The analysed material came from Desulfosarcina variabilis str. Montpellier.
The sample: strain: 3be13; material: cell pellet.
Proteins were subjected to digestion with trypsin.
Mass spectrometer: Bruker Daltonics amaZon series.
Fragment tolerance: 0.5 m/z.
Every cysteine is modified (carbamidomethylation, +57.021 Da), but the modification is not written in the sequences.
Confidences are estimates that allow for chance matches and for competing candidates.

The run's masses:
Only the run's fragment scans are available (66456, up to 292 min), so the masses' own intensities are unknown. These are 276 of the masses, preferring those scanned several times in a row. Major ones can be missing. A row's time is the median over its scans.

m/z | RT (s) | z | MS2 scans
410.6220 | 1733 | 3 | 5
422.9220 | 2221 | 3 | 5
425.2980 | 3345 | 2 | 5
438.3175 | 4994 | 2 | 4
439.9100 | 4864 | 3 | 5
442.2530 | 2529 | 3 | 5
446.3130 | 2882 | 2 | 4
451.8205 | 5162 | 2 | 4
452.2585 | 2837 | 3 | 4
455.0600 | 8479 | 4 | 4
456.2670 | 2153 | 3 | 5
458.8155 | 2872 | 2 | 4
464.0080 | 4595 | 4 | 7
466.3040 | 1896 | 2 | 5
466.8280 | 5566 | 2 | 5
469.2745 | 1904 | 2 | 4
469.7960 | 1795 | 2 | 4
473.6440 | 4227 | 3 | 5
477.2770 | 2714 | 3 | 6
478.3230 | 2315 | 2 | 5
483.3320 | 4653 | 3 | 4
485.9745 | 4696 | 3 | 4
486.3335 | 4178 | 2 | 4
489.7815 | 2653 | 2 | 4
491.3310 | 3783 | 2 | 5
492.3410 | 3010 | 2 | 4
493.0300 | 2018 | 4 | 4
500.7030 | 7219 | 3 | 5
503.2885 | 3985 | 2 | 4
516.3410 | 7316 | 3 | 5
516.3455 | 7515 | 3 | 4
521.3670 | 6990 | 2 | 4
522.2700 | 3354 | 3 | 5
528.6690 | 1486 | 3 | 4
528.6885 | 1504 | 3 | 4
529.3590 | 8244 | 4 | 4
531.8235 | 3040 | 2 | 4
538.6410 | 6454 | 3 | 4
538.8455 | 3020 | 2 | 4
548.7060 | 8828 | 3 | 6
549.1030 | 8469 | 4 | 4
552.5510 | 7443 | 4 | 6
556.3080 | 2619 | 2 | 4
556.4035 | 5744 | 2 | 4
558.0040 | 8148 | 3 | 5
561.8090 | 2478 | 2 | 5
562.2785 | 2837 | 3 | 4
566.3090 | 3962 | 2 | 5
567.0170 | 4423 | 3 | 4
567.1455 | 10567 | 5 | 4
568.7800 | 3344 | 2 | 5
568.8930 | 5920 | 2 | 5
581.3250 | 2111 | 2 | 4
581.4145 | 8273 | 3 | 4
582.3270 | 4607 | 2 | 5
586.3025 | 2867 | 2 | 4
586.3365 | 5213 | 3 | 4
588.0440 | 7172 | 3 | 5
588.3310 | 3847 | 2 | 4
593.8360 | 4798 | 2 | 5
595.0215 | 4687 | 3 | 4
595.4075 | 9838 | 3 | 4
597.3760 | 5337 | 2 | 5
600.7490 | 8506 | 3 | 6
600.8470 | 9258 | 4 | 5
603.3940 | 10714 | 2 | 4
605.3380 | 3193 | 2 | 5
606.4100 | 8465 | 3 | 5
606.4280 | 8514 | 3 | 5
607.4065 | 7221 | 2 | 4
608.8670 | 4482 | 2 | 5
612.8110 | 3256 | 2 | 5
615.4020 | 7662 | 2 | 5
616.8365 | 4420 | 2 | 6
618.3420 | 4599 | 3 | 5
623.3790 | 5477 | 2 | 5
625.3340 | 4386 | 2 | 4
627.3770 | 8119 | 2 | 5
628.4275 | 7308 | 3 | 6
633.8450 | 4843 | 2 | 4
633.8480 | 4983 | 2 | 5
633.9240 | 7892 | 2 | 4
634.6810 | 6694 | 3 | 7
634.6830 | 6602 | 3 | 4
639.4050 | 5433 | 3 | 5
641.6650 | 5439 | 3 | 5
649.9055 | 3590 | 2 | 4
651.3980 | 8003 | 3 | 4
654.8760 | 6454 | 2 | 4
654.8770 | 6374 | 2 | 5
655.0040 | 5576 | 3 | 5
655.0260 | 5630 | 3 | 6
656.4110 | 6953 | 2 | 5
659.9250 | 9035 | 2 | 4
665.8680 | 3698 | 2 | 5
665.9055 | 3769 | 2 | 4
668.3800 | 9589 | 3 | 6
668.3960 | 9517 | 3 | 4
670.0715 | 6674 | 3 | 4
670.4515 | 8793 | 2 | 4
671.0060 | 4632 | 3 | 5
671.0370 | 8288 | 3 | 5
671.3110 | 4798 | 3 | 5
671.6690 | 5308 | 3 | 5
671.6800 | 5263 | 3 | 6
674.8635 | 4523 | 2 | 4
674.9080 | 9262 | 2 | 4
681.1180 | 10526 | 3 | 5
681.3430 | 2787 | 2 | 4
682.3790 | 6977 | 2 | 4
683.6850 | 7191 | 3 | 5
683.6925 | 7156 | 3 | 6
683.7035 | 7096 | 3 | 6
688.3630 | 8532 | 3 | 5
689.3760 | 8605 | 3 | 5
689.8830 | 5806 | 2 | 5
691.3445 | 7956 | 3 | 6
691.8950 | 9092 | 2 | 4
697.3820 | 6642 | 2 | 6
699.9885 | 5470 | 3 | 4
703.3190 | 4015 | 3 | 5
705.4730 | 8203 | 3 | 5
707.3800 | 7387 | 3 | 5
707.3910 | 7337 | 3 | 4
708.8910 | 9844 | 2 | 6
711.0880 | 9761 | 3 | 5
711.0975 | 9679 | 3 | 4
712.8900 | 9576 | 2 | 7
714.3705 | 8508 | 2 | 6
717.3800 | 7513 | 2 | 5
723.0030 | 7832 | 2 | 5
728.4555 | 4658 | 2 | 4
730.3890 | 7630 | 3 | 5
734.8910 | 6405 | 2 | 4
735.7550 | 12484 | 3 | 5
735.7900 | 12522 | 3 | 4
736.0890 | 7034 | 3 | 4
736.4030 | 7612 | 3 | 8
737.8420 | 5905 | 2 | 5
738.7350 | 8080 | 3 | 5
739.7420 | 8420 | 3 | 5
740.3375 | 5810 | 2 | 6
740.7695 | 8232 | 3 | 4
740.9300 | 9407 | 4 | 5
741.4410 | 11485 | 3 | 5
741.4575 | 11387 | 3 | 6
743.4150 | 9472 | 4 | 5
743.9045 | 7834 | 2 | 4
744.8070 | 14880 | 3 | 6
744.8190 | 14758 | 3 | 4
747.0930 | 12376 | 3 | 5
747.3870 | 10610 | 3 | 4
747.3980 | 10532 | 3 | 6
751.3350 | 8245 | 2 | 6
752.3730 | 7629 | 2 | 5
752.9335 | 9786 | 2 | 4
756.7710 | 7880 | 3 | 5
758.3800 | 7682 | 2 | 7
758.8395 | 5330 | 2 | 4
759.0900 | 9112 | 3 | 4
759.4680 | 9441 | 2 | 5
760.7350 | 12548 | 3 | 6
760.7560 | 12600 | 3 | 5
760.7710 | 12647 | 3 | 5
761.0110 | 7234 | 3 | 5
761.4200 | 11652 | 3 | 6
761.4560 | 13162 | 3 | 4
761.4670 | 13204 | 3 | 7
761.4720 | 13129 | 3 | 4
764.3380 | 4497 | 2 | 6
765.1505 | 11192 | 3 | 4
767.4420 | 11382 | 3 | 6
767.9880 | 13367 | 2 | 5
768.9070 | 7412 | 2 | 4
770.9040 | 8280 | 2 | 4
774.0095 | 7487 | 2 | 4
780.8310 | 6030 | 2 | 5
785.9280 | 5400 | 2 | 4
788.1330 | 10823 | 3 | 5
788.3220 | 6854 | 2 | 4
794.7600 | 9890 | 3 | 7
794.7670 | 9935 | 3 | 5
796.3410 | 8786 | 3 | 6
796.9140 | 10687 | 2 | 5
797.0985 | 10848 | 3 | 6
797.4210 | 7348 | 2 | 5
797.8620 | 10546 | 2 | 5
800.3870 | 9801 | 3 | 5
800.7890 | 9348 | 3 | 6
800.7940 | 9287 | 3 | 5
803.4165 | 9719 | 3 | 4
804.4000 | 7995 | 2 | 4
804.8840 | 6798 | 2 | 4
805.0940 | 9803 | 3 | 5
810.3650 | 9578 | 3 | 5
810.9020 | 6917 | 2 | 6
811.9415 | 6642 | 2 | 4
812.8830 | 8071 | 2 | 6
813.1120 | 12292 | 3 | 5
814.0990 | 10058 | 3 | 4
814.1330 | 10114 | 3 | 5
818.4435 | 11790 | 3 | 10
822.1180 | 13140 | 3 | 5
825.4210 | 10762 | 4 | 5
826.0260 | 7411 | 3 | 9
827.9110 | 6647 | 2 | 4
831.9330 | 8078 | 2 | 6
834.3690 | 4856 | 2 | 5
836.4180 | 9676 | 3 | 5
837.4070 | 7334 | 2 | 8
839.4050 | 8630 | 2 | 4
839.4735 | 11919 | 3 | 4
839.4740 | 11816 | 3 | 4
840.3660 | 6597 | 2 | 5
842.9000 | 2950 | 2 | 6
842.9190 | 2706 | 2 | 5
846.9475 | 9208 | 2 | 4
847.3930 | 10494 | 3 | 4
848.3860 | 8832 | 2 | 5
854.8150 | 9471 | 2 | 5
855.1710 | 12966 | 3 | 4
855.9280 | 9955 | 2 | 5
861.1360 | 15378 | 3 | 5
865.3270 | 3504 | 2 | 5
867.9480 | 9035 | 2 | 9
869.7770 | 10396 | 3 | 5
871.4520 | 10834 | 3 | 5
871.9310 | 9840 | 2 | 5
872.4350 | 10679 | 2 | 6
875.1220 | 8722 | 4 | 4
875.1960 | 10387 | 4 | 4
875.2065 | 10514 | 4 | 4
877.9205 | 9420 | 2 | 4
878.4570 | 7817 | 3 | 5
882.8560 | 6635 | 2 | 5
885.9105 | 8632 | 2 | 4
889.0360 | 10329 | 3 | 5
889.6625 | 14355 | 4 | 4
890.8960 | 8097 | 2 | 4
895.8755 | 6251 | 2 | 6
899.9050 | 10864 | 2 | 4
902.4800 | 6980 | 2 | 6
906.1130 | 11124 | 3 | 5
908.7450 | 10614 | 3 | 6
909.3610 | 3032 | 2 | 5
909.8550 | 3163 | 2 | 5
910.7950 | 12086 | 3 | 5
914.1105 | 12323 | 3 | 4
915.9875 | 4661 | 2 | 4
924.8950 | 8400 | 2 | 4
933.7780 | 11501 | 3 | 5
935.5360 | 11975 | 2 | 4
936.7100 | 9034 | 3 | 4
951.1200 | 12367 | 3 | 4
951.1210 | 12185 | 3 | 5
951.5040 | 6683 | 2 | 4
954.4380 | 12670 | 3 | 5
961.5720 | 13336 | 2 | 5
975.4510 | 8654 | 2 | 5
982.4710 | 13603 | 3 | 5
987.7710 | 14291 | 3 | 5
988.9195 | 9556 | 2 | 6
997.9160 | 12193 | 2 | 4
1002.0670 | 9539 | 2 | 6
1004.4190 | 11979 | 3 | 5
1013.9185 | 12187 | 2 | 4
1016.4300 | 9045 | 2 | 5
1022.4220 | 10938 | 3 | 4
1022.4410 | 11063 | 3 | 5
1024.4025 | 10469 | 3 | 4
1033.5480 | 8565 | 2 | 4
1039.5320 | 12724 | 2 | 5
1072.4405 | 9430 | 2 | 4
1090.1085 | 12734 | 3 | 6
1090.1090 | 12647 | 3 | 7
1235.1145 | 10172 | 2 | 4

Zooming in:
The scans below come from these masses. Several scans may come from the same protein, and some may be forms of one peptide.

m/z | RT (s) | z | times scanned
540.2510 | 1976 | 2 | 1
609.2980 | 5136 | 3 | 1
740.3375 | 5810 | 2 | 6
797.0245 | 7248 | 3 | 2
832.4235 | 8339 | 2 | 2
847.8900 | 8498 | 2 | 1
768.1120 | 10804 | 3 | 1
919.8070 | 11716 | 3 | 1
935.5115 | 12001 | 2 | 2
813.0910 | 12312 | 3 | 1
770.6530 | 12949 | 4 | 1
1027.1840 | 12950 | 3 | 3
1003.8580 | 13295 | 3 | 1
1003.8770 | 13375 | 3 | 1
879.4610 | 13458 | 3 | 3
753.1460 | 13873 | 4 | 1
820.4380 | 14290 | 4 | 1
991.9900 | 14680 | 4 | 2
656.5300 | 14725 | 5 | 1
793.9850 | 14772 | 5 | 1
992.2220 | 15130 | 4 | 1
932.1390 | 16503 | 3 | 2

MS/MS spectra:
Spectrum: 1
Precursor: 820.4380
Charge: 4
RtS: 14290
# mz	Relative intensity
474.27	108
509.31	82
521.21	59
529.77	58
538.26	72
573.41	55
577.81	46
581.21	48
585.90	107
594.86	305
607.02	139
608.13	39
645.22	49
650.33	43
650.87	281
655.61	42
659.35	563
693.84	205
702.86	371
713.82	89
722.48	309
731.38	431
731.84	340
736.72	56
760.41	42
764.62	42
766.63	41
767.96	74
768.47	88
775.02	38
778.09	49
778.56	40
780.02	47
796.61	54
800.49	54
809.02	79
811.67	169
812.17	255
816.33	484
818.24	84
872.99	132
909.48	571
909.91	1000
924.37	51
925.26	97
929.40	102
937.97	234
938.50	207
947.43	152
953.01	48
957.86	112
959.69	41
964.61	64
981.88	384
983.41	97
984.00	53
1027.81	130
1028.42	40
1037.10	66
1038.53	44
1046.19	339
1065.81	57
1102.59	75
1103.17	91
Peptide call: AKHATPLLDQLESGPWPSFVSDLKQEAASR
Chance of being right: 90%
Alternatives: nothing close
Protein: Sulfite reductase, dissimilatory-type subunit alpha (dsvA, A0A5K7ZTJ6, Desulfosarcina ovata)
Interpreted peaks: y16^2 (909.91), y16^3 (607.02), y17^2 (937.97), y19^2 (1046.19), y20^2 (1102.59), y26^3 (957.86), b5 (509.31), b9 (947.43), b9^2 (474.27), b11^2 (594.86), b12^2 (659.35), b13^2 (702.86), b14^2 (731.38), b15^2 (780.02), b16^2 (872.99), b19^2 (1038.53), y18^2 or y27^3 (981.88)

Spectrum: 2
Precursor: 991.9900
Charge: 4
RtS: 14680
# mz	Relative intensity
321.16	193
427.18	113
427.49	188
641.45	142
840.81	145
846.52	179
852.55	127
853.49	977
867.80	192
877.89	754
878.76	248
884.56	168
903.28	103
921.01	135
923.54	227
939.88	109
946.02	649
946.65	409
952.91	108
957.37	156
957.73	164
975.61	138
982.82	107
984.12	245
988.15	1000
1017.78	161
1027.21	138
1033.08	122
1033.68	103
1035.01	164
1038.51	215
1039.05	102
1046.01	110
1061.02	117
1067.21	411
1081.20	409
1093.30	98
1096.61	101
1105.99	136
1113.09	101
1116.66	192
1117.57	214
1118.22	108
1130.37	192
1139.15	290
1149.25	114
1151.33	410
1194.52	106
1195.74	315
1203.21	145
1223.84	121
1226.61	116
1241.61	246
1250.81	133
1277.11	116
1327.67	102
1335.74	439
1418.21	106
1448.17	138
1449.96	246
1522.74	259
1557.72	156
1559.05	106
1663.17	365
Peptide call: ADISFVGTWKDDIKIDQEAVASYVGGEFAPNGGAHSGR
Chance of being right: 90%
Alternatives: nothing close
Protein: a variant or close relative of Sulfite reductase, dissimilatory-type subunit alpha (dsvA, A0A5K7ZTJ6, Desulfosarcina ovata)
Interpreted peaks: y7 (641.45), y9 (852.55), y10 (923.54), y20^2 (952.91), y22^2 (1081.20), y26^3 (877.89), b12 (1335.74), b16^2 (903.28), b19^2 (1067.21), b20^2 (1116.66), b23^2 (1277.11), b27^2 (1448.17), b31^2 (1663.17), b29^2 or y16-H2O (1557.72)

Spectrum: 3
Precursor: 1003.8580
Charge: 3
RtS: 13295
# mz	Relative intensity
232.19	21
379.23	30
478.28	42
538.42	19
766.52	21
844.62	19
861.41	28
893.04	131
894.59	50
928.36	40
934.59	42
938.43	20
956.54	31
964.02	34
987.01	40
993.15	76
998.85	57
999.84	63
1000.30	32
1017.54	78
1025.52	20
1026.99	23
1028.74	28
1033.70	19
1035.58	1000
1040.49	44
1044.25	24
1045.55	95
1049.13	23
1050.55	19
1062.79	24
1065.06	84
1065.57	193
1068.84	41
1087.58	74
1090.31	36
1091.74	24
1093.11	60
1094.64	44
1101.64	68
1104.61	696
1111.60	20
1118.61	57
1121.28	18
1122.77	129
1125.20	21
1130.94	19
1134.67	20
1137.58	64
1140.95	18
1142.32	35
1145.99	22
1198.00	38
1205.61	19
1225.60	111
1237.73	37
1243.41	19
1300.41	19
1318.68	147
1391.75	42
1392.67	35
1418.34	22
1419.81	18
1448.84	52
Peptide call: WLYHEIIKPGVLVHVAESGDEVYTVR
Chance of being right: 99%
Alternatives: nothing close
Protein: Dissimilatory sulfite reductase beta subunit (dsrB, Q93QV1, Desulfosarcina variabilis)
Interpreted peaks: y8 (938.43), y9 (1025.52), y11 (1225.60), y18^2 (964.02), b7^2 (478.28), b10 (1237.73), b15^2 (893.04), b17^2 (993.15), b19^2 (1065.06), b20^2 (1122.77), b25^2 (1418.34), y10-NH3 (1137.58), b11-H2O or b23^2 (1318.68)

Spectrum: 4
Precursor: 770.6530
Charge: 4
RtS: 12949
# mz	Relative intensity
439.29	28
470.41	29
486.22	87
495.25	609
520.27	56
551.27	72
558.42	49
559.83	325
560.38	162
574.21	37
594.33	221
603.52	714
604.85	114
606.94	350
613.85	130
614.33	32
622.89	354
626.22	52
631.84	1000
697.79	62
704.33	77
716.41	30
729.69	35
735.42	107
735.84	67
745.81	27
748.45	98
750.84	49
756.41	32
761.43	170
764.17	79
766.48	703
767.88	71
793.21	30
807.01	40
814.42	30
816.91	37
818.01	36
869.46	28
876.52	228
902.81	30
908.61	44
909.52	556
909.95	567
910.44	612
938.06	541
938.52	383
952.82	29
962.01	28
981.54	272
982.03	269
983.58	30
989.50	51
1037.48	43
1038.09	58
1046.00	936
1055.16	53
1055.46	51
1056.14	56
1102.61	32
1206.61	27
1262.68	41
Against scan 1, the neutral mass is about 199.14 Da lighter. Shared peaks include that scan's y16^2, y16^3, y17^2, y19^2 and y20^2. Shifted by that mass, divided by the ion's charge: scan 1's b9 to 748.45 (b7 here), b11^2 to 495.25 (b9^2 here), b12^2 to 559.83 (b10^2 here), b13^2 to 603.52 (b11^2 here), b14^2 to 631.84 (b12^2 here).
Peptide call: HATPLLDQLESGPWPSFVSDLKQEAASR
Chance of being right: 90%
Alternatives: nothing close
Protein: Sulfite reductase, dissimilatory-type subunit alpha (dsvA, A0A5K7ZTJ6, Desulfosarcina ovata)
Interpreted peaks: y14^2 (767.88), y16^2 (909.95), y16^3 (606.94), y17^2 (938.06), y18^2 (981.54), y19^2 (1046.00), y20^2 (1102.61), y20^3 (735.42), b5 (520.27), b7 (748.45), b8 (876.52), b9 (989.50), b9^2 (495.25), b10^2 (559.83), b11^2 (603.52), b12 (1262.68), b12^2 (631.84), b11-H2O^2 (594.33), parent-H2O^4 (766.48)

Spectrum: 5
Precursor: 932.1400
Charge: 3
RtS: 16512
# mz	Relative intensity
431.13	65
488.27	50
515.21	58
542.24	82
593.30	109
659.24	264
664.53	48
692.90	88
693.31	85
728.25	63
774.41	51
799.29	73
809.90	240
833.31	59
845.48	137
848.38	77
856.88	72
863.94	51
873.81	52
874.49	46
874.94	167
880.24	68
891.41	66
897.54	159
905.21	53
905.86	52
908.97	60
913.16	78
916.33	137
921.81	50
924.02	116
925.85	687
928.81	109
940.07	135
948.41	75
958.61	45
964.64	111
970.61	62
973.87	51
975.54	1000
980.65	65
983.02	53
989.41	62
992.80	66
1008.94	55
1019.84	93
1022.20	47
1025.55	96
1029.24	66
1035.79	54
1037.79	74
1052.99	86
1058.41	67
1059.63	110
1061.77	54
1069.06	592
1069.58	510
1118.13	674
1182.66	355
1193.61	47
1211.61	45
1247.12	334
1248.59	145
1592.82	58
Peptide call: LGEMEVWAMEAYGAAHALQEFLTVK
Chance of being right: 99%
Alternatives: nothing close
Protein: DNA-directed RNA polymerase subunit beta (rpoB, A0A5K7ZZE2, Desulfosarcina ovata)
Interpreted peaks: y10^2 (593.30), y12^2 (664.53), y13^2 (692.90), y14^2 (774.41), y15^2 (809.90), y16^2 (874.94), y17^2 (940.07), y18^2 (975.54), y20^2 (1118.13), y21^2 (1182.66), y22^2 (1248.59), b4 (431.13), b6 (659.24), b7 (845.48), b8 (916.33), b16^2 (873.81), y19-H2O^2 (1059.63), b5-H2O (542.24)

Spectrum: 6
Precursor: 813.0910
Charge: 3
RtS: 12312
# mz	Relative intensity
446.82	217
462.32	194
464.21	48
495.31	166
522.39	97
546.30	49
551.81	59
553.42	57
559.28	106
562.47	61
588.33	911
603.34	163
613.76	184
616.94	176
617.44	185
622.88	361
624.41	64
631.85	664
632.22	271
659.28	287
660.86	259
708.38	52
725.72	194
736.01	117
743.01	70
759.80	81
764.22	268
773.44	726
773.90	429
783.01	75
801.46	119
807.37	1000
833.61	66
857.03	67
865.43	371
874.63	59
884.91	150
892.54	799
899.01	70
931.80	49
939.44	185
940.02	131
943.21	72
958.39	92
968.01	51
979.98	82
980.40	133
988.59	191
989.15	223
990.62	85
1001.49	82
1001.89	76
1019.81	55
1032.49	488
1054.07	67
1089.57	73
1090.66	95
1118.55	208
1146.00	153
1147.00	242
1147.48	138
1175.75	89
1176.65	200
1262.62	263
Compared with scan 4, this peptide measures about 642.33 Da lighter. The peaks in common include that scan's b9^2, b11^2, b12 and b12^2. Moved by the same mass, divided by the ion's charge: scan 4's y14^2 to 446.82 (y8^2 here), y16^2 to 588.33 (y10^2 here), y17^2 to 616.94 (y11^2 here).
Peptide call: HATPLLDQLESGPWPSFVSDLK
Chance of being right: 99%
Alternatives: nothing close
Protein: Sulfite reductase, dissimilatory-type subunit alpha (dsvA, A0A5K7ZTJ6, Desulfosarcina ovata)
Interpreted peaks: y4 (462.32), y6 (708.38), y8 (892.54), y8^2 (446.82), y10 (1175.75), y10^2 (588.33), y11^2 (616.94), b9^2 (495.31), b10 (1118.55), b11^2 (603.34), b12 (1262.62), b12^2 (631.85), b14^2 (773.44), b16^2 (865.43), b17^2 (939.44), b18^2 (988.59), b19^2 (1032.49), b20^2 (1089.57), b21^2 (1146.00), b12-H2O^2 (622.88), parent-H2O^3 (807.37)

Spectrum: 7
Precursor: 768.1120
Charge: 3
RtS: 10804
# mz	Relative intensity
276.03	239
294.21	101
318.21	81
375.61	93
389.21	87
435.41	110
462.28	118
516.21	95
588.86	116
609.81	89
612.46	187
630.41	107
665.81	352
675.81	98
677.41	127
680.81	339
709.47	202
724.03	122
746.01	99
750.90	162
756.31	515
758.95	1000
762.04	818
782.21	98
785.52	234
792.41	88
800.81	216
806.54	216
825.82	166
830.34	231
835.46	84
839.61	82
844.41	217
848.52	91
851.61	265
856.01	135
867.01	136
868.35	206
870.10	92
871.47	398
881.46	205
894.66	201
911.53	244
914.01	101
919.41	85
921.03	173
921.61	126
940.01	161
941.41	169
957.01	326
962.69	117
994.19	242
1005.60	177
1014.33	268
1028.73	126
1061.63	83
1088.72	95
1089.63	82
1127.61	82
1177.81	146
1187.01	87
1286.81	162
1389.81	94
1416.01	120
Peptide call: unknown

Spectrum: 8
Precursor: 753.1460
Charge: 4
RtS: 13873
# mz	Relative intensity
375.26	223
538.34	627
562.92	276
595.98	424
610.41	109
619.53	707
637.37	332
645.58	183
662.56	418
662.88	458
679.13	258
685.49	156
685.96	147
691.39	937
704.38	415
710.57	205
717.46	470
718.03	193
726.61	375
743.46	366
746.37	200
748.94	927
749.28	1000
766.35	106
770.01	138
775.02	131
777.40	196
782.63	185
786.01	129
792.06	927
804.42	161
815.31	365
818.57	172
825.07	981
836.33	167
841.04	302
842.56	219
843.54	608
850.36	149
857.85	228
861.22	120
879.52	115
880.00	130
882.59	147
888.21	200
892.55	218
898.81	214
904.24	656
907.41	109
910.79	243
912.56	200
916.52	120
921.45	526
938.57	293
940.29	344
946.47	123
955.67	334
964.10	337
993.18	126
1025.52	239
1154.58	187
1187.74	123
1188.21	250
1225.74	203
Same neutral mass as scan 3, in a different charge state, but 10 min later. The peaks in common include scan 3's b17^2, y8, y9, y11 and y18^2.
Peptide call: WLYHEIIKPGVLVHVAESGDEVYTVR
Chance of being right: 99%
Alternatives: nothing close
Protein: Dissimilatory sulfite reductase beta subunit (dsrB, Q93QV1, Desulfosarcina variabilis)
Interpreted peaks: y3 (375.26), y4 (538.34), y5 (637.37), y8 (938.57), y9 (1025.52), y10 (1154.58), y11 (1225.74), y18^2 (964.10), y22^3 (804.42), y24^3 (904.24), b6 (842.56), b7 (955.67), b13^2 (775.02), b14^2 (843.54), b14^3 (562.92), b15^3 (595.98), b17^2 (993.18), b17^3 (662.56), b21^3 (792.06), b22^3 (825.07), b23^3 (879.52), b10^2 or b16^3 (619.53)

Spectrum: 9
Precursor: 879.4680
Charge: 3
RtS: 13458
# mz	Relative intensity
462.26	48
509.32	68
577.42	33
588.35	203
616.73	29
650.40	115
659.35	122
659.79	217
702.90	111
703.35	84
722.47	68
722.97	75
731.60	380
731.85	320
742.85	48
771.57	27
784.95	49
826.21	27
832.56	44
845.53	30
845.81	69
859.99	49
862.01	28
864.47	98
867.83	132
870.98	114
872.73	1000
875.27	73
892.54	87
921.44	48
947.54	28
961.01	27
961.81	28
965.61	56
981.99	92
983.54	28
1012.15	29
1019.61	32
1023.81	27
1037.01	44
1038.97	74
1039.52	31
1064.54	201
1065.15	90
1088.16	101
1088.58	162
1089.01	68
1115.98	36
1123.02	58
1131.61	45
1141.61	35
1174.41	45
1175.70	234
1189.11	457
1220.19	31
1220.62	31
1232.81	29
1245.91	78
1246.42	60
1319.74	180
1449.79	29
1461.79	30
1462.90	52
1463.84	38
Compared with scan 6, this peptide measures about 199.13 Da heavier. The peaks in common include scan 6's y4, y8 and y10. Moved by the same mass, divided by the ion's charge: that scan's b11^2 to 702.90 (b13^2 here), b12 to 1461.79 (b14 here), b12^2 to 731.60 (b14^2 here), b14^2 to 872.73 (b16^2 here), b18^2 to 1088.16 (b20^2 here).
Peptide call: AKHATPLLDQLESGPWPSFVSDLK
Chance of being right: 99%
Alternatives: nothing close
Protein: Sulfite reductase, dissimilatory-type subunit alpha (dsvA, A0A5K7ZTJ6, Desulfosarcina ovata)
Interpreted peaks: y4 (462.26), y8 (892.54), y10 (1175.70), y11 (1232.81), y12 (1319.74), y15^2 (845.53), y19^2 (1064.54), b5 (509.32), b8 (832.56), b9 (947.54), b12^2 (659.79), b13^2 (702.90), b14 (1461.79), b14^2 (731.60), b16^2 (872.73), b20^2 (1088.16), b21^2 (1131.61), b22^2 (1189.11), b23^2 (1245.91), b12-H2O^2 (650.40), b6-H2O or y10^2 (588.35)

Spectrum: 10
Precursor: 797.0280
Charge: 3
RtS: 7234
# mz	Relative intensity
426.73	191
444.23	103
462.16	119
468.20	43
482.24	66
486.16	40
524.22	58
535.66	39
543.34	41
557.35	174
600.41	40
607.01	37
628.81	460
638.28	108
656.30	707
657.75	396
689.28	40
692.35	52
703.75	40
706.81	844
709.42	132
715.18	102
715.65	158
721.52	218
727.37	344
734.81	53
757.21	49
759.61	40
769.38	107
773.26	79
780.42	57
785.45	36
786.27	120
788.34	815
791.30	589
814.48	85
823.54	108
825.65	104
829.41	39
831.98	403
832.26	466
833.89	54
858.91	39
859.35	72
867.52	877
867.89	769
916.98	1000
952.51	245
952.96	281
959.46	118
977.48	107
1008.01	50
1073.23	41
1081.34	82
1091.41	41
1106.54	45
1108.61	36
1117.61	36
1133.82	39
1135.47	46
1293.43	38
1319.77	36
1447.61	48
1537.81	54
Peptide call: IDQEAVASYVGGEFAPNGGAHSGR
Chance of being right: 99%
Alternatives: nothing close
Protein: a variant or close relative of Sulfite reductase, dissimilatory-type subunit alpha (dsvA, A0A5K7ZTJ6, Desulfosarcina ovata)
Interpreted peaks: y9^2 (426.73), y10^2 (462.16), y12^2 (600.41), y13^2 (628.81), y14^2 (657.75), y15^2 (706.81), y16^2 (788.34), y17^2 (832.26), y18^2 (867.52), y19^2 (916.98), y20^2 (952.51), y22^2 (1081.34), y23^3 (759.61), b4 (486.16), b5 (557.35), b6 (656.30), b7 (727.37), b8 (814.48), b9 (977.48), b13 (1319.77), b15 (1537.81), b15^2 (769.38), y21-H2O^2 (1008.01), y22-H2O^3 (715.18), b4-H2O (468.20), b6-H2O (638.28), b7-H2O (709.42), b9-H2O (959.46), a8 (786.27), parent-H2O^3 (791.30)

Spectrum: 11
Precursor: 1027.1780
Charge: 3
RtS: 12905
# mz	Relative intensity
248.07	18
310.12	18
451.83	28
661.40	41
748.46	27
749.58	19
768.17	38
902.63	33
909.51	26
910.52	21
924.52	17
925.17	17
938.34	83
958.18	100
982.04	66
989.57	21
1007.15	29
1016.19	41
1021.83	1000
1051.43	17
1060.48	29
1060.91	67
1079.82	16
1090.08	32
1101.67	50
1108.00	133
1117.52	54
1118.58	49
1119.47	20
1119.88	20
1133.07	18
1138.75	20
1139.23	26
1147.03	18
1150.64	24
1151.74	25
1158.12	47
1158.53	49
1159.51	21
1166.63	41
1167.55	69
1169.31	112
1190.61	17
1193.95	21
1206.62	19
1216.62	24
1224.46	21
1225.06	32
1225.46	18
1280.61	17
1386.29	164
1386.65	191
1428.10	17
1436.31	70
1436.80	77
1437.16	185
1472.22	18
The same neutral mass as scan 4, in a different charge state. The peaks in common include scan 4's b7, b9, y14^2, y16^2 and y17^2.
Peptide call: HATPLLDQLESGPWPSFVSDLKQEAASR
Chance of being right: 90%
Alternatives: nothing close
Protein: Sulfite reductase, dissimilatory-type subunit alpha (dsvA, A0A5K7ZTJ6, Desulfosarcina ovata)
Interpreted peaks: y6 (661.40), y8 (902.63), y8^2 (451.83), y14^2 (768.17), y16^2 (909.51), y17^2 (938.34), y21^2 (1166.63), y22^2 (1224.46), y26^2 (1436.31), y26^3 (958.18), b7 (748.46), b9 (989.57), b10-NH3 (1101.67)

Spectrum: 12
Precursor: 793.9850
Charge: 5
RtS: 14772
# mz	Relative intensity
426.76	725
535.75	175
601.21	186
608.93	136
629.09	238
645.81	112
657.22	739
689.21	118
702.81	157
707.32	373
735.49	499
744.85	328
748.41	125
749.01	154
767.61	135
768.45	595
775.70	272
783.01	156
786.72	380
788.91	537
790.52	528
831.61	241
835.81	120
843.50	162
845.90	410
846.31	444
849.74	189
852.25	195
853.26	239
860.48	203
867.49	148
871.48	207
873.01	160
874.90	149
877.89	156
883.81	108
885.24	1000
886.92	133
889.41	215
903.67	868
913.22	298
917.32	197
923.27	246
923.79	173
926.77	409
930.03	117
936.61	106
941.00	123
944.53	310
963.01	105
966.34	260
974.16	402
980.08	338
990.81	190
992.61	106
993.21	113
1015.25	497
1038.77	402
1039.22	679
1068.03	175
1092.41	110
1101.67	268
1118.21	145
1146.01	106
Peptide call: ADISFVGTWKDDIKIDQEAVASYVGGEFAPNGGAHSGR as its M+1 isotope
Chance of being right: 80%
Alternatives: ADISFVGTWKDDIKIDQ[Deamidated]EAVASYVGGEFAPNGGAHSGR (prob. 10%)
A deamidated peptide is hard to tell from a heavier isotope of the unmodified one.
Protein: a variant or close relative of Sulfite reductase, dissimilatory-type subunit alpha (dsvA, A0A5K7ZTJ6, Desulfosarcina ovata)
Interpreted peaks for the leading candidate: y9^2 (426.76), y18^2 (867.49), b20^3 (744.85), b21^3 (768.45), b29^3 (1038.77), parent-H2O^5 (790.52)

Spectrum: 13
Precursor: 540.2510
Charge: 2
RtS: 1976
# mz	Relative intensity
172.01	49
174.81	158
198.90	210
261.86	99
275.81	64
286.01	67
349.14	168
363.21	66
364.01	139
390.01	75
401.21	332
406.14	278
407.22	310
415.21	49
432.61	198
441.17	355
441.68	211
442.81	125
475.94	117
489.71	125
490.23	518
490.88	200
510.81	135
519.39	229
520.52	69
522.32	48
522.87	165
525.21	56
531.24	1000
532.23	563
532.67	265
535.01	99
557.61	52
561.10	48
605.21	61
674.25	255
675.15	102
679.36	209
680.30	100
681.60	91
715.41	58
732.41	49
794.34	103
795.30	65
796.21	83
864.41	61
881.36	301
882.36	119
Peptide call: TPSDCIGSSR
Chance of being right: 99%
Alternatives: nothing close
Protein: a variant or close relative of Sulfite reductase, dissimilatory-type subunit alpha (dsvA, A0A5K7ZTJ6, Desulfosarcina ovata)
Interpreted peaks: y3 (349.14), y4 (406.14), y5 (519.39), y6 (679.36), y7 (794.34), y8 (881.36), y8^2 (441.17), y9^2 (489.71), b2 (198.90), b3 (286.01), b4 (401.21), b5 (561.10), b6 (674.25), y8-NH3 (864.41), parent-H2O^2 (531.24), y5 isotope (520.52), b6 isotope (675.15), y6 isotope (680.30), y7 isotope (795.30), y8 isotope (882.36)

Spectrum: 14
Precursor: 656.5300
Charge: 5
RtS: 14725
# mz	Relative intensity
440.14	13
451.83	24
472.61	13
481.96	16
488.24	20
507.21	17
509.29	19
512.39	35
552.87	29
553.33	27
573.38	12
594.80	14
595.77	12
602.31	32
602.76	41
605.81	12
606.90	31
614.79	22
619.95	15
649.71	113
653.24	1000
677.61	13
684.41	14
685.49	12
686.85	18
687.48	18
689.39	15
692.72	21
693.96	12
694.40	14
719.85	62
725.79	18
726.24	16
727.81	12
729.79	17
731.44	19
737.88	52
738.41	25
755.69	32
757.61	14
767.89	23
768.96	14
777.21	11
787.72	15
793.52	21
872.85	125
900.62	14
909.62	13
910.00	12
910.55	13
Peptide call: AKHATPLLDQLESGPWPSFVSDLKQEAASR
Chance of being right: 90%
Alternatives: nothing close
Protein: Sulfite reductase, dissimilatory-type subunit alpha (dsvA, A0A5K7ZTJ6, Desulfosarcina ovata)
Interpreted peaks: y8^2 (451.83), y10^2 (552.87), y11^2 (602.31), y14^2 (767.89), b16^2 (872.85), parent-H2O^5 (653.24)

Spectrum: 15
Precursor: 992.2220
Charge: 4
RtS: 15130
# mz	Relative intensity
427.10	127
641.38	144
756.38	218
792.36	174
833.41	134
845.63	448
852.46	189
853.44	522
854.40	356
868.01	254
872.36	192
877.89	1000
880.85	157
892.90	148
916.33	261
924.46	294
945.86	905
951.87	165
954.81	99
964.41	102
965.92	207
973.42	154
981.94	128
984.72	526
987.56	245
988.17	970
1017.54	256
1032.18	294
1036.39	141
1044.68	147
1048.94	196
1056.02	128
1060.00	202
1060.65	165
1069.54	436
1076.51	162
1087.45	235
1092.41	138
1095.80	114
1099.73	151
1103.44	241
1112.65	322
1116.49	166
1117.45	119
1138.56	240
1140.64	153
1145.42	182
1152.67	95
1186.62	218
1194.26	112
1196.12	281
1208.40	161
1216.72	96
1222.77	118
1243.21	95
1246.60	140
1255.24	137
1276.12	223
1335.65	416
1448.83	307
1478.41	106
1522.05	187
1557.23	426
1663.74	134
Relative to scan 2, this peptide measures about 0.93 Da heavier. The peaks in common include that scan's b12, b20^2, y7 and y26^3.
Peptide call: ADISFVGTWKDDIKIDQEAVASYVGGEFAPN[Deamidated]GGAHSGR
Chance of being right: 85%
Alternatives: nothing close
Protein: a variant or close relative of Sulfite reductase, dissimilatory-type subunit alpha (dsvA, A0A5K7ZTJ6, Desulfosarcina ovata)
Interpreted peaks: y7 (641.38), y8 (756.38), y9 (853.44), y10 (924.46), y17 (1663.74), y18^2 (868.01), y21^2 (1017.54), y26^3 (877.89), y27^3 (916.33), y28^3 (954.81), y34^3 (1194.26), b12 (1335.65), b15^2 (845.63), b20^2 (1116.49), b28^2 (1522.05), b29^2 (1557.23), b22-H2O^2 or y24-H2O^2 (1186.62), y9 isotope (854.40)

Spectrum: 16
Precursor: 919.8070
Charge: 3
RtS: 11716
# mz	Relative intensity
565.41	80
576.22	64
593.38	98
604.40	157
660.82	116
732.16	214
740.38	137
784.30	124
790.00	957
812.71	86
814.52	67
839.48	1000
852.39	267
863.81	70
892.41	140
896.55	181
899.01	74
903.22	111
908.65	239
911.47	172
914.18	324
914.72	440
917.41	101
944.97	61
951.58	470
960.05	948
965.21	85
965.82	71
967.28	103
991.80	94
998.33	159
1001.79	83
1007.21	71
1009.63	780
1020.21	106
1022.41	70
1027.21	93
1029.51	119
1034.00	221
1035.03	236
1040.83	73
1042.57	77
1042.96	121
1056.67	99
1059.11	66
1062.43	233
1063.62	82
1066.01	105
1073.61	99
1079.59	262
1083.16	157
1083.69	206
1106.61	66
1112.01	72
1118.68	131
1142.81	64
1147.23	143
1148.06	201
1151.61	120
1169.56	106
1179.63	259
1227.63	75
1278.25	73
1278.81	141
Peptide call: TTDFGAFVQIVPGTDGLVHISQLAN[Deamidated]R
Chance of being right: 55%
Alternatives: TTDFGAFVQIVPGTDGLVHISQ[Deamidated]LANR (prob. 30%)
The peaks do not settle the modification site.
Protein: Polyribonucleotide nucleotidyltransferase (pnp, A0A5K7ZY14, Desulfosarcina ovata)
Interpreted peaks for the leading candidate: y10 (1151.61), y15^2 (790.00), y18^2 (960.05), y19^2 (1009.63), y20^2 (1083.16), y21^2 (1118.68), y22^2 (1147.23), y24^2 (1278.25), b6 (593.38), b7 (740.38), b9 (967.28), b11 (1179.63), b20^2 (1035.03), b22^2 (1142.81), b10-H2O (1062.43), b8 or y16^2 (839.48), parent-H2O^3 (914.18), b10-H2O isotope (1063.62)

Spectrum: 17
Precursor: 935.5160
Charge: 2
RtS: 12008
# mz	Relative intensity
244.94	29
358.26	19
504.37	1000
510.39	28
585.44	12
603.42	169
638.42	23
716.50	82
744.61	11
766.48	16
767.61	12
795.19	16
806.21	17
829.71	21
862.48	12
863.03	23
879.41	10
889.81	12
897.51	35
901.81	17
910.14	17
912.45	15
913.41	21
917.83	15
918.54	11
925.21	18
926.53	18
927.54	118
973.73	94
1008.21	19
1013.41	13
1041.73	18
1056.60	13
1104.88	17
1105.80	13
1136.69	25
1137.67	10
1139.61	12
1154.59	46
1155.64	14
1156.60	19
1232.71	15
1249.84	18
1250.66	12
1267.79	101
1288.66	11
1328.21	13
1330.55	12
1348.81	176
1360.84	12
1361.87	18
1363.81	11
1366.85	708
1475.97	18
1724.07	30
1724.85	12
Peptide call: APILDGAQMGSLLVPFIK
Chance of being right: 99%
Alternatives: nothing close
Protein: Sulfite reductase, dissimilatory-type subunit alpha (dsvA, A0A5K7ZTJ6, Desulfosarcina ovata)
Interpreted peaks: y4 (504.37), y5 (603.42), y6 (716.50), y7 (829.71), y9 (973.73), b5 (510.39), b7 (638.42), b9 (897.51), b12 (1154.59), b13 (1267.79), b14 (1366.85), b17 (1724.07), b12-H2O (1136.69), b14-H2O (1348.81), b12 isotope (1155.64)

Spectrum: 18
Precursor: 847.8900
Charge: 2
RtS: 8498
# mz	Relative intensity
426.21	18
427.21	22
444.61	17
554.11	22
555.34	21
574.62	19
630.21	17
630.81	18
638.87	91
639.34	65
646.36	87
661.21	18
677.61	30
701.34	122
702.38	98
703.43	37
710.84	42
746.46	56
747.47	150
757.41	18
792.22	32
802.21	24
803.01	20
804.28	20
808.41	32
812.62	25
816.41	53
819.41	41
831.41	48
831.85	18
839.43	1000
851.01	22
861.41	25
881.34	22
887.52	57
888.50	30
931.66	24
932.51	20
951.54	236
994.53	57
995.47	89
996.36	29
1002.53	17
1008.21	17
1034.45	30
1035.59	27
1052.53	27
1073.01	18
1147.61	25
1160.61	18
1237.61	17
Peptide call: ATMDELFADFQNHR
Chance of being right: 99%
Alternatives: nothing close
Protein: Dissimilatory sulfite reductase beta subunit (dsrB, Q93QV1, Desulfosarcina variabilis)
Interpreted peaks: y3 (426.21), y5 (701.34), y6 (816.41), y7 (887.52), y8 (1034.45), y9 (1147.61), y10^2 (638.87), y13^2 (812.62), b7 (808.41), b9 (994.53), b8-H2O (861.41), y7 isotope (888.50)

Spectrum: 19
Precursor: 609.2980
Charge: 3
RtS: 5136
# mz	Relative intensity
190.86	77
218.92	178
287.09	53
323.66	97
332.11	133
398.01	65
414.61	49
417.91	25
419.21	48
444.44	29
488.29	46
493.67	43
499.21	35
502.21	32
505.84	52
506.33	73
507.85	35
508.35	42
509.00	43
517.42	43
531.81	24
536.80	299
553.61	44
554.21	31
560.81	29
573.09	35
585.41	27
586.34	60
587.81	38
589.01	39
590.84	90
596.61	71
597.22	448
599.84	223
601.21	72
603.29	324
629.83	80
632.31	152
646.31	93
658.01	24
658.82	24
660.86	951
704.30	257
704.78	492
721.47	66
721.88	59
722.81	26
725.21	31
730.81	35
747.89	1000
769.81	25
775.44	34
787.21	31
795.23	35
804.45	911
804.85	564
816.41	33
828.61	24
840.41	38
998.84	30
Peptide call: AFISSGYNPDKPMENR
Chance of being right: 99%
Alternatives: nothing close
Protein: Dissimilatory sulfite reductase beta subunit (dsrB, Q93QV1, Desulfosarcina variabilis)
Interpreted peaks: y5 (646.31), y8^2 (493.67), y10^2 (632.31), y11^2 (660.86), y12^2 (704.30), y13^2 (747.89), y14^2 (804.45), y14^3 (536.80), b2 (218.92), b3 (332.11), b4 (419.21), b5 (506.33), b8 (840.41), b11^2 (590.84), b5-H2O (488.29), y5^2 or y8-H2O^3 (323.66), parent-H2O^3 (603.29)

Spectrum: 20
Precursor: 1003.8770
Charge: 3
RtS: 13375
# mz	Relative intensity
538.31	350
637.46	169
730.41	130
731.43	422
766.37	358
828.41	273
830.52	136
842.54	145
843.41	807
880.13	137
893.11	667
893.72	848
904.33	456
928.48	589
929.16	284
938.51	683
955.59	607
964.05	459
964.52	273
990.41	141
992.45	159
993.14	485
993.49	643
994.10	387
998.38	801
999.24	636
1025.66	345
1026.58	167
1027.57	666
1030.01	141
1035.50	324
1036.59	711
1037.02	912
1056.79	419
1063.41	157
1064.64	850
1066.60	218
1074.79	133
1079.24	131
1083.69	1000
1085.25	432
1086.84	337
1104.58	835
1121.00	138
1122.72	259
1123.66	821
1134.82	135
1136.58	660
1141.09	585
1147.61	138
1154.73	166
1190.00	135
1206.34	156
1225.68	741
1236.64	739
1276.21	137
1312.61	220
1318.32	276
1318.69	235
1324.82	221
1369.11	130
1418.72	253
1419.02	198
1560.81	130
The same neutral mass as scan 8, at another charge, but 8 min earlier. Recurring here: that scan's y4, y5, y8, y9, y10, y11, y18^2 and y24^3.
Peptide call: WLYHEIIKPGVLVHVAESGDEVYTVR
Chance of being right: 99%
Alternatives: nothing close
Protein: Dissimilatory sulfite reductase beta subunit (dsrB, Q93QV1, Desulfosarcina variabilis)
Interpreted peaks: y4 (538.31), y5 (637.46), y6 (766.37), y8 (938.51), y9 (1025.66), y10 (1154.73), y11 (1225.68), y12 (1324.82), y13^2 (731.43), y14 (1560.81), y18^2 (964.05), y21^2 (1141.09), y24^3 (904.33), b6 (842.54), b7 (955.59), b8 (1083.69), b14^2 (843.41), b15^2 (893.11), b16^2 (928.48), b17^2 (993.49), b18^2 (1037.02), b20^2 (1122.72), b22^2 (1236.64), b23^2 (1318.32), b24^2 (1369.11), b25^2 (1418.72), b8-NH3 (1066.60), y9 isotope (1026.58)

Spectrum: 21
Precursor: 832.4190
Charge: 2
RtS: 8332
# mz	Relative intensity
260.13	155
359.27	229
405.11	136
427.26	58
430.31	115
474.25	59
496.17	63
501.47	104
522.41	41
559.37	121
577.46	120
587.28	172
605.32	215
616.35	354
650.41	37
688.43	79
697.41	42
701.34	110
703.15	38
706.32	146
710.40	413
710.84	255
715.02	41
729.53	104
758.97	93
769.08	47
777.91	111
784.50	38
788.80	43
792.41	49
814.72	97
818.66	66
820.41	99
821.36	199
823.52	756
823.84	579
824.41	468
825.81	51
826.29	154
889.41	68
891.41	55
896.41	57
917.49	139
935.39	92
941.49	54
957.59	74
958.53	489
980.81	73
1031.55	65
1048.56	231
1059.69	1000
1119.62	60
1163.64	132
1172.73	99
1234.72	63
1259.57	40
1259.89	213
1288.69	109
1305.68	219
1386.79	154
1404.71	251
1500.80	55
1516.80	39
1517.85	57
Peptide call: VTGTAEGITALQM[Oxidation]DIK
Chance of being right: 99%
Alternatives: nothing close
Protein: Polyribonucleotide nucleotidyltransferase (pnp, A0A5K7ZY14, Desulfosarcina ovata)
Interpreted peaks: y2 (260.13), y4 (522.41), y5 (650.41), y8 (935.39), y9 (1048.56), y11 (1234.72), y12 (1305.68), b4 (359.27), b5 (430.31), b6 (559.37), b7 (616.35), b8 (729.53), b14 (1404.71), b15 (1517.85), y8-H2O (917.49), y9-NH3 (1031.55), y12-NH3 (1288.69), b14-H2O (1386.79), b15-NH3 (1500.80), parent-H2O^2 (823.52)

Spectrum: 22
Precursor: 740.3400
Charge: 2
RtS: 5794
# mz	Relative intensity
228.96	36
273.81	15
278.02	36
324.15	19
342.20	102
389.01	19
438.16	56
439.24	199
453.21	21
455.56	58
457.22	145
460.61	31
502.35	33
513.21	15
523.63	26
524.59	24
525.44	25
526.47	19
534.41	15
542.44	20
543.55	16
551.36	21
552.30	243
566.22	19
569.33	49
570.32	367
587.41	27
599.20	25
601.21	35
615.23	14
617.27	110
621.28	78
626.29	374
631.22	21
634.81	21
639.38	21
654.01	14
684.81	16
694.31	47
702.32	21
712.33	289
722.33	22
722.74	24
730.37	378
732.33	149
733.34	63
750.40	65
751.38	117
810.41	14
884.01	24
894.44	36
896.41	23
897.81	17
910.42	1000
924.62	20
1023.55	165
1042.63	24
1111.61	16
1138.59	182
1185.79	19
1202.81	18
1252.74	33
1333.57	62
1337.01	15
Peptide call: EVIDLCPSQCMK
Chance of being right: 99%
Alternatives: nothing close
Protein: Sulfite reductase, dissimilatory-type subunit alpha (dsvA, A0A5K7ZTJ6, Desulfosarcina ovata)
Interpreted peaks: y2 (278.02), y3 (438.16), y4 (566.22), y6 (750.40), y7 (910.42), y8 (1023.55), y9 (1138.59), y10^2 (626.29), b3 (342.20), b4 (457.22), b5 (570.32), b6 (730.37), b9 (1042.63), y10-H2O^2 (617.27), b3-H2O (324.15), b4-H2O (439.24), b5-H2O (552.30), b6-H2O (712.33), b8-H2O (896.41), a5 (542.44), a6 (702.32)

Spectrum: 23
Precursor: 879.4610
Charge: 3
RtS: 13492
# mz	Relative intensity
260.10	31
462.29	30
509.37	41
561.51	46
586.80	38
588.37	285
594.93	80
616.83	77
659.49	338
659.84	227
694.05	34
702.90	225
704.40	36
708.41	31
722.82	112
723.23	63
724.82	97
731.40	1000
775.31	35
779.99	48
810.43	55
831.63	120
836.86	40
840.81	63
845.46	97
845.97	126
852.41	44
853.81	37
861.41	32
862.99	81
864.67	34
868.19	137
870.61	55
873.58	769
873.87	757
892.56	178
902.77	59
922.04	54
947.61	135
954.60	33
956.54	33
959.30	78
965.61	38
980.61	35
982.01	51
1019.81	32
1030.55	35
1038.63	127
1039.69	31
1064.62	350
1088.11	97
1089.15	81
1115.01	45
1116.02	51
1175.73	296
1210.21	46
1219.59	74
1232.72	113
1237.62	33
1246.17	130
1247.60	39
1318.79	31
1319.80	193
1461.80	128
The same precursor as scan 9. The peaks in common include scan 9's b20^2, y4, y8, y10, y11, y12, y15^2 and y19^2.
Peptide call: AKHATPLLDQLESGPWPSFVSDLK
Chance of being right: 99%
Alternatives: nothing close
Protein: Sulfite reductase, dissimilatory-type subunit alpha (dsvA, A0A5K7ZTJ6, Desulfosarcina ovata)
Interpreted peaks: y4 (462.29), y5 (561.51), y6 (708.41), y8 (892.56), y10 (1175.73), y11 (1232.72), y12 (1319.80), y13^2 (724.82), y15^2 (845.46), y19^2 (1064.62), b5 (509.37), b9 (947.61), b11^2 (594.93), b12^2 (659.49), b13^2 (702.90), b14 (1461.80), b14^2 (731.40), b15^2 (779.99), b19^2 (1038.63), b20^2 (1088.11), y22-H2O^2 (1210.21), b13-H2O^2 (694.05), b6-H2O or y10^2 (588.37), b14-H2O^2 or b14-NH3^2 (722.82), parent-H2O^3 (873.87)

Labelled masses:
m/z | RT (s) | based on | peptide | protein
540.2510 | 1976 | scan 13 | TPSDCIGSSR | a variant or close relative of dsvA
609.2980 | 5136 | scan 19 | AFISSGYNPDKPMENR | dsrB
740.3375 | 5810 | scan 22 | EVIDLCPSQCMK | dsvA
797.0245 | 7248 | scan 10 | IDQEAVASYVGGEFAPNGGAHSGR | a variant or close relative of dsvA
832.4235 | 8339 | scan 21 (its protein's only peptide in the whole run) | VTGTAEGITALQM[Oxidation]DIK | pnp (rests on one peptide)
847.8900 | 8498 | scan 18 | ATMDELFADFQNHR | dsrB
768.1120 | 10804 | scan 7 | no label | -
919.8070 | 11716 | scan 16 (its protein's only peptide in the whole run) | TTDFGAFVQIVPGTDGLVHISQLAN[Deamidated]R (site uncertain) | pnp (rests on one peptide)
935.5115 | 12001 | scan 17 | APILDGAQMGSLLVPFIK | dsvA
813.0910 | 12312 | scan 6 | HATPLLDQLESGPWPSFVSDLK | dsvA
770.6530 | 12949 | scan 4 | HATPLLDQLESGPWPSFVSDLKQEAASR | dsvA
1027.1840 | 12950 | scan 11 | HATPLLDQLESGPWPSFVSDLKQEAASR | dsvA
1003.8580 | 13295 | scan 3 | WLYHEIIKPGVLVHVAESGDEVYTVR | dsrB
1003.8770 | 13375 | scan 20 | WLYHEIIKPGVLVHVAESGDEVYTVR | dsrB
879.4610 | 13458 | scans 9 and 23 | AKHATPLLDQLESGPWPSFVSDLK | dsvA
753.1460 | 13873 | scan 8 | WLYHEIIKPGVLVHVAESGDEVYTVR | dsrB
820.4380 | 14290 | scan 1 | AKHATPLLDQLESGPWPSFVSDLKQEAASR | dsvA
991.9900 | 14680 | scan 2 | ADISFVGTWKDDIKIDQEAVASYVGGEFAPNGGAHSGR | a variant or close relative of dsvA
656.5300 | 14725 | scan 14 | AKHATPLLDQLESGPWPSFVSDLKQEAASR | dsvA
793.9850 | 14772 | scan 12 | ADISFVGTWKDDIKIDQEAVASYVGGEFAPNGGAHSGR as its M+1 isotope (uncertain) | a variant or close relative of dsvA
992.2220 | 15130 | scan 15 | ADISFVGTWKDDIKIDQEAVASYVGGEFAPN[Deamidated]GGAHSGR | a variant or close relative of dsvA
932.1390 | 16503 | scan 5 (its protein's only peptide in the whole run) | LGEMEVWAMEAYGAAHALQEFLTVK | rpoB (rests on one peptide)

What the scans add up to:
- Scans 1, 2, 4, 6, 9, 10, 11, 12, 13, 14, 15, 17, 22 and 23: 9 peptides of Sulfite reductase, dissimilatory-type subunit alpha (dsvA, A0A5K7ZTJ6, Desulfosarcina ovata) or of its close relatives.
- Scans 3, 8, 18, 19 and 20: 3 peptides of Dissimilatory sulfite reductase beta subunit (dsrB, Q93QV1, Desulfosarcina variabilis). These scans cover residues 2-17, 41-66 and 164-177 of its 265 residues.
- Scans 16 and 21: 2 peptides of Polyribonucleotide nucleotidyltransferase (pnp, A0A5K7ZY14, Desulfosarcina ovata). These scans cover residues 492-507 and 629-654 of its 699 residues.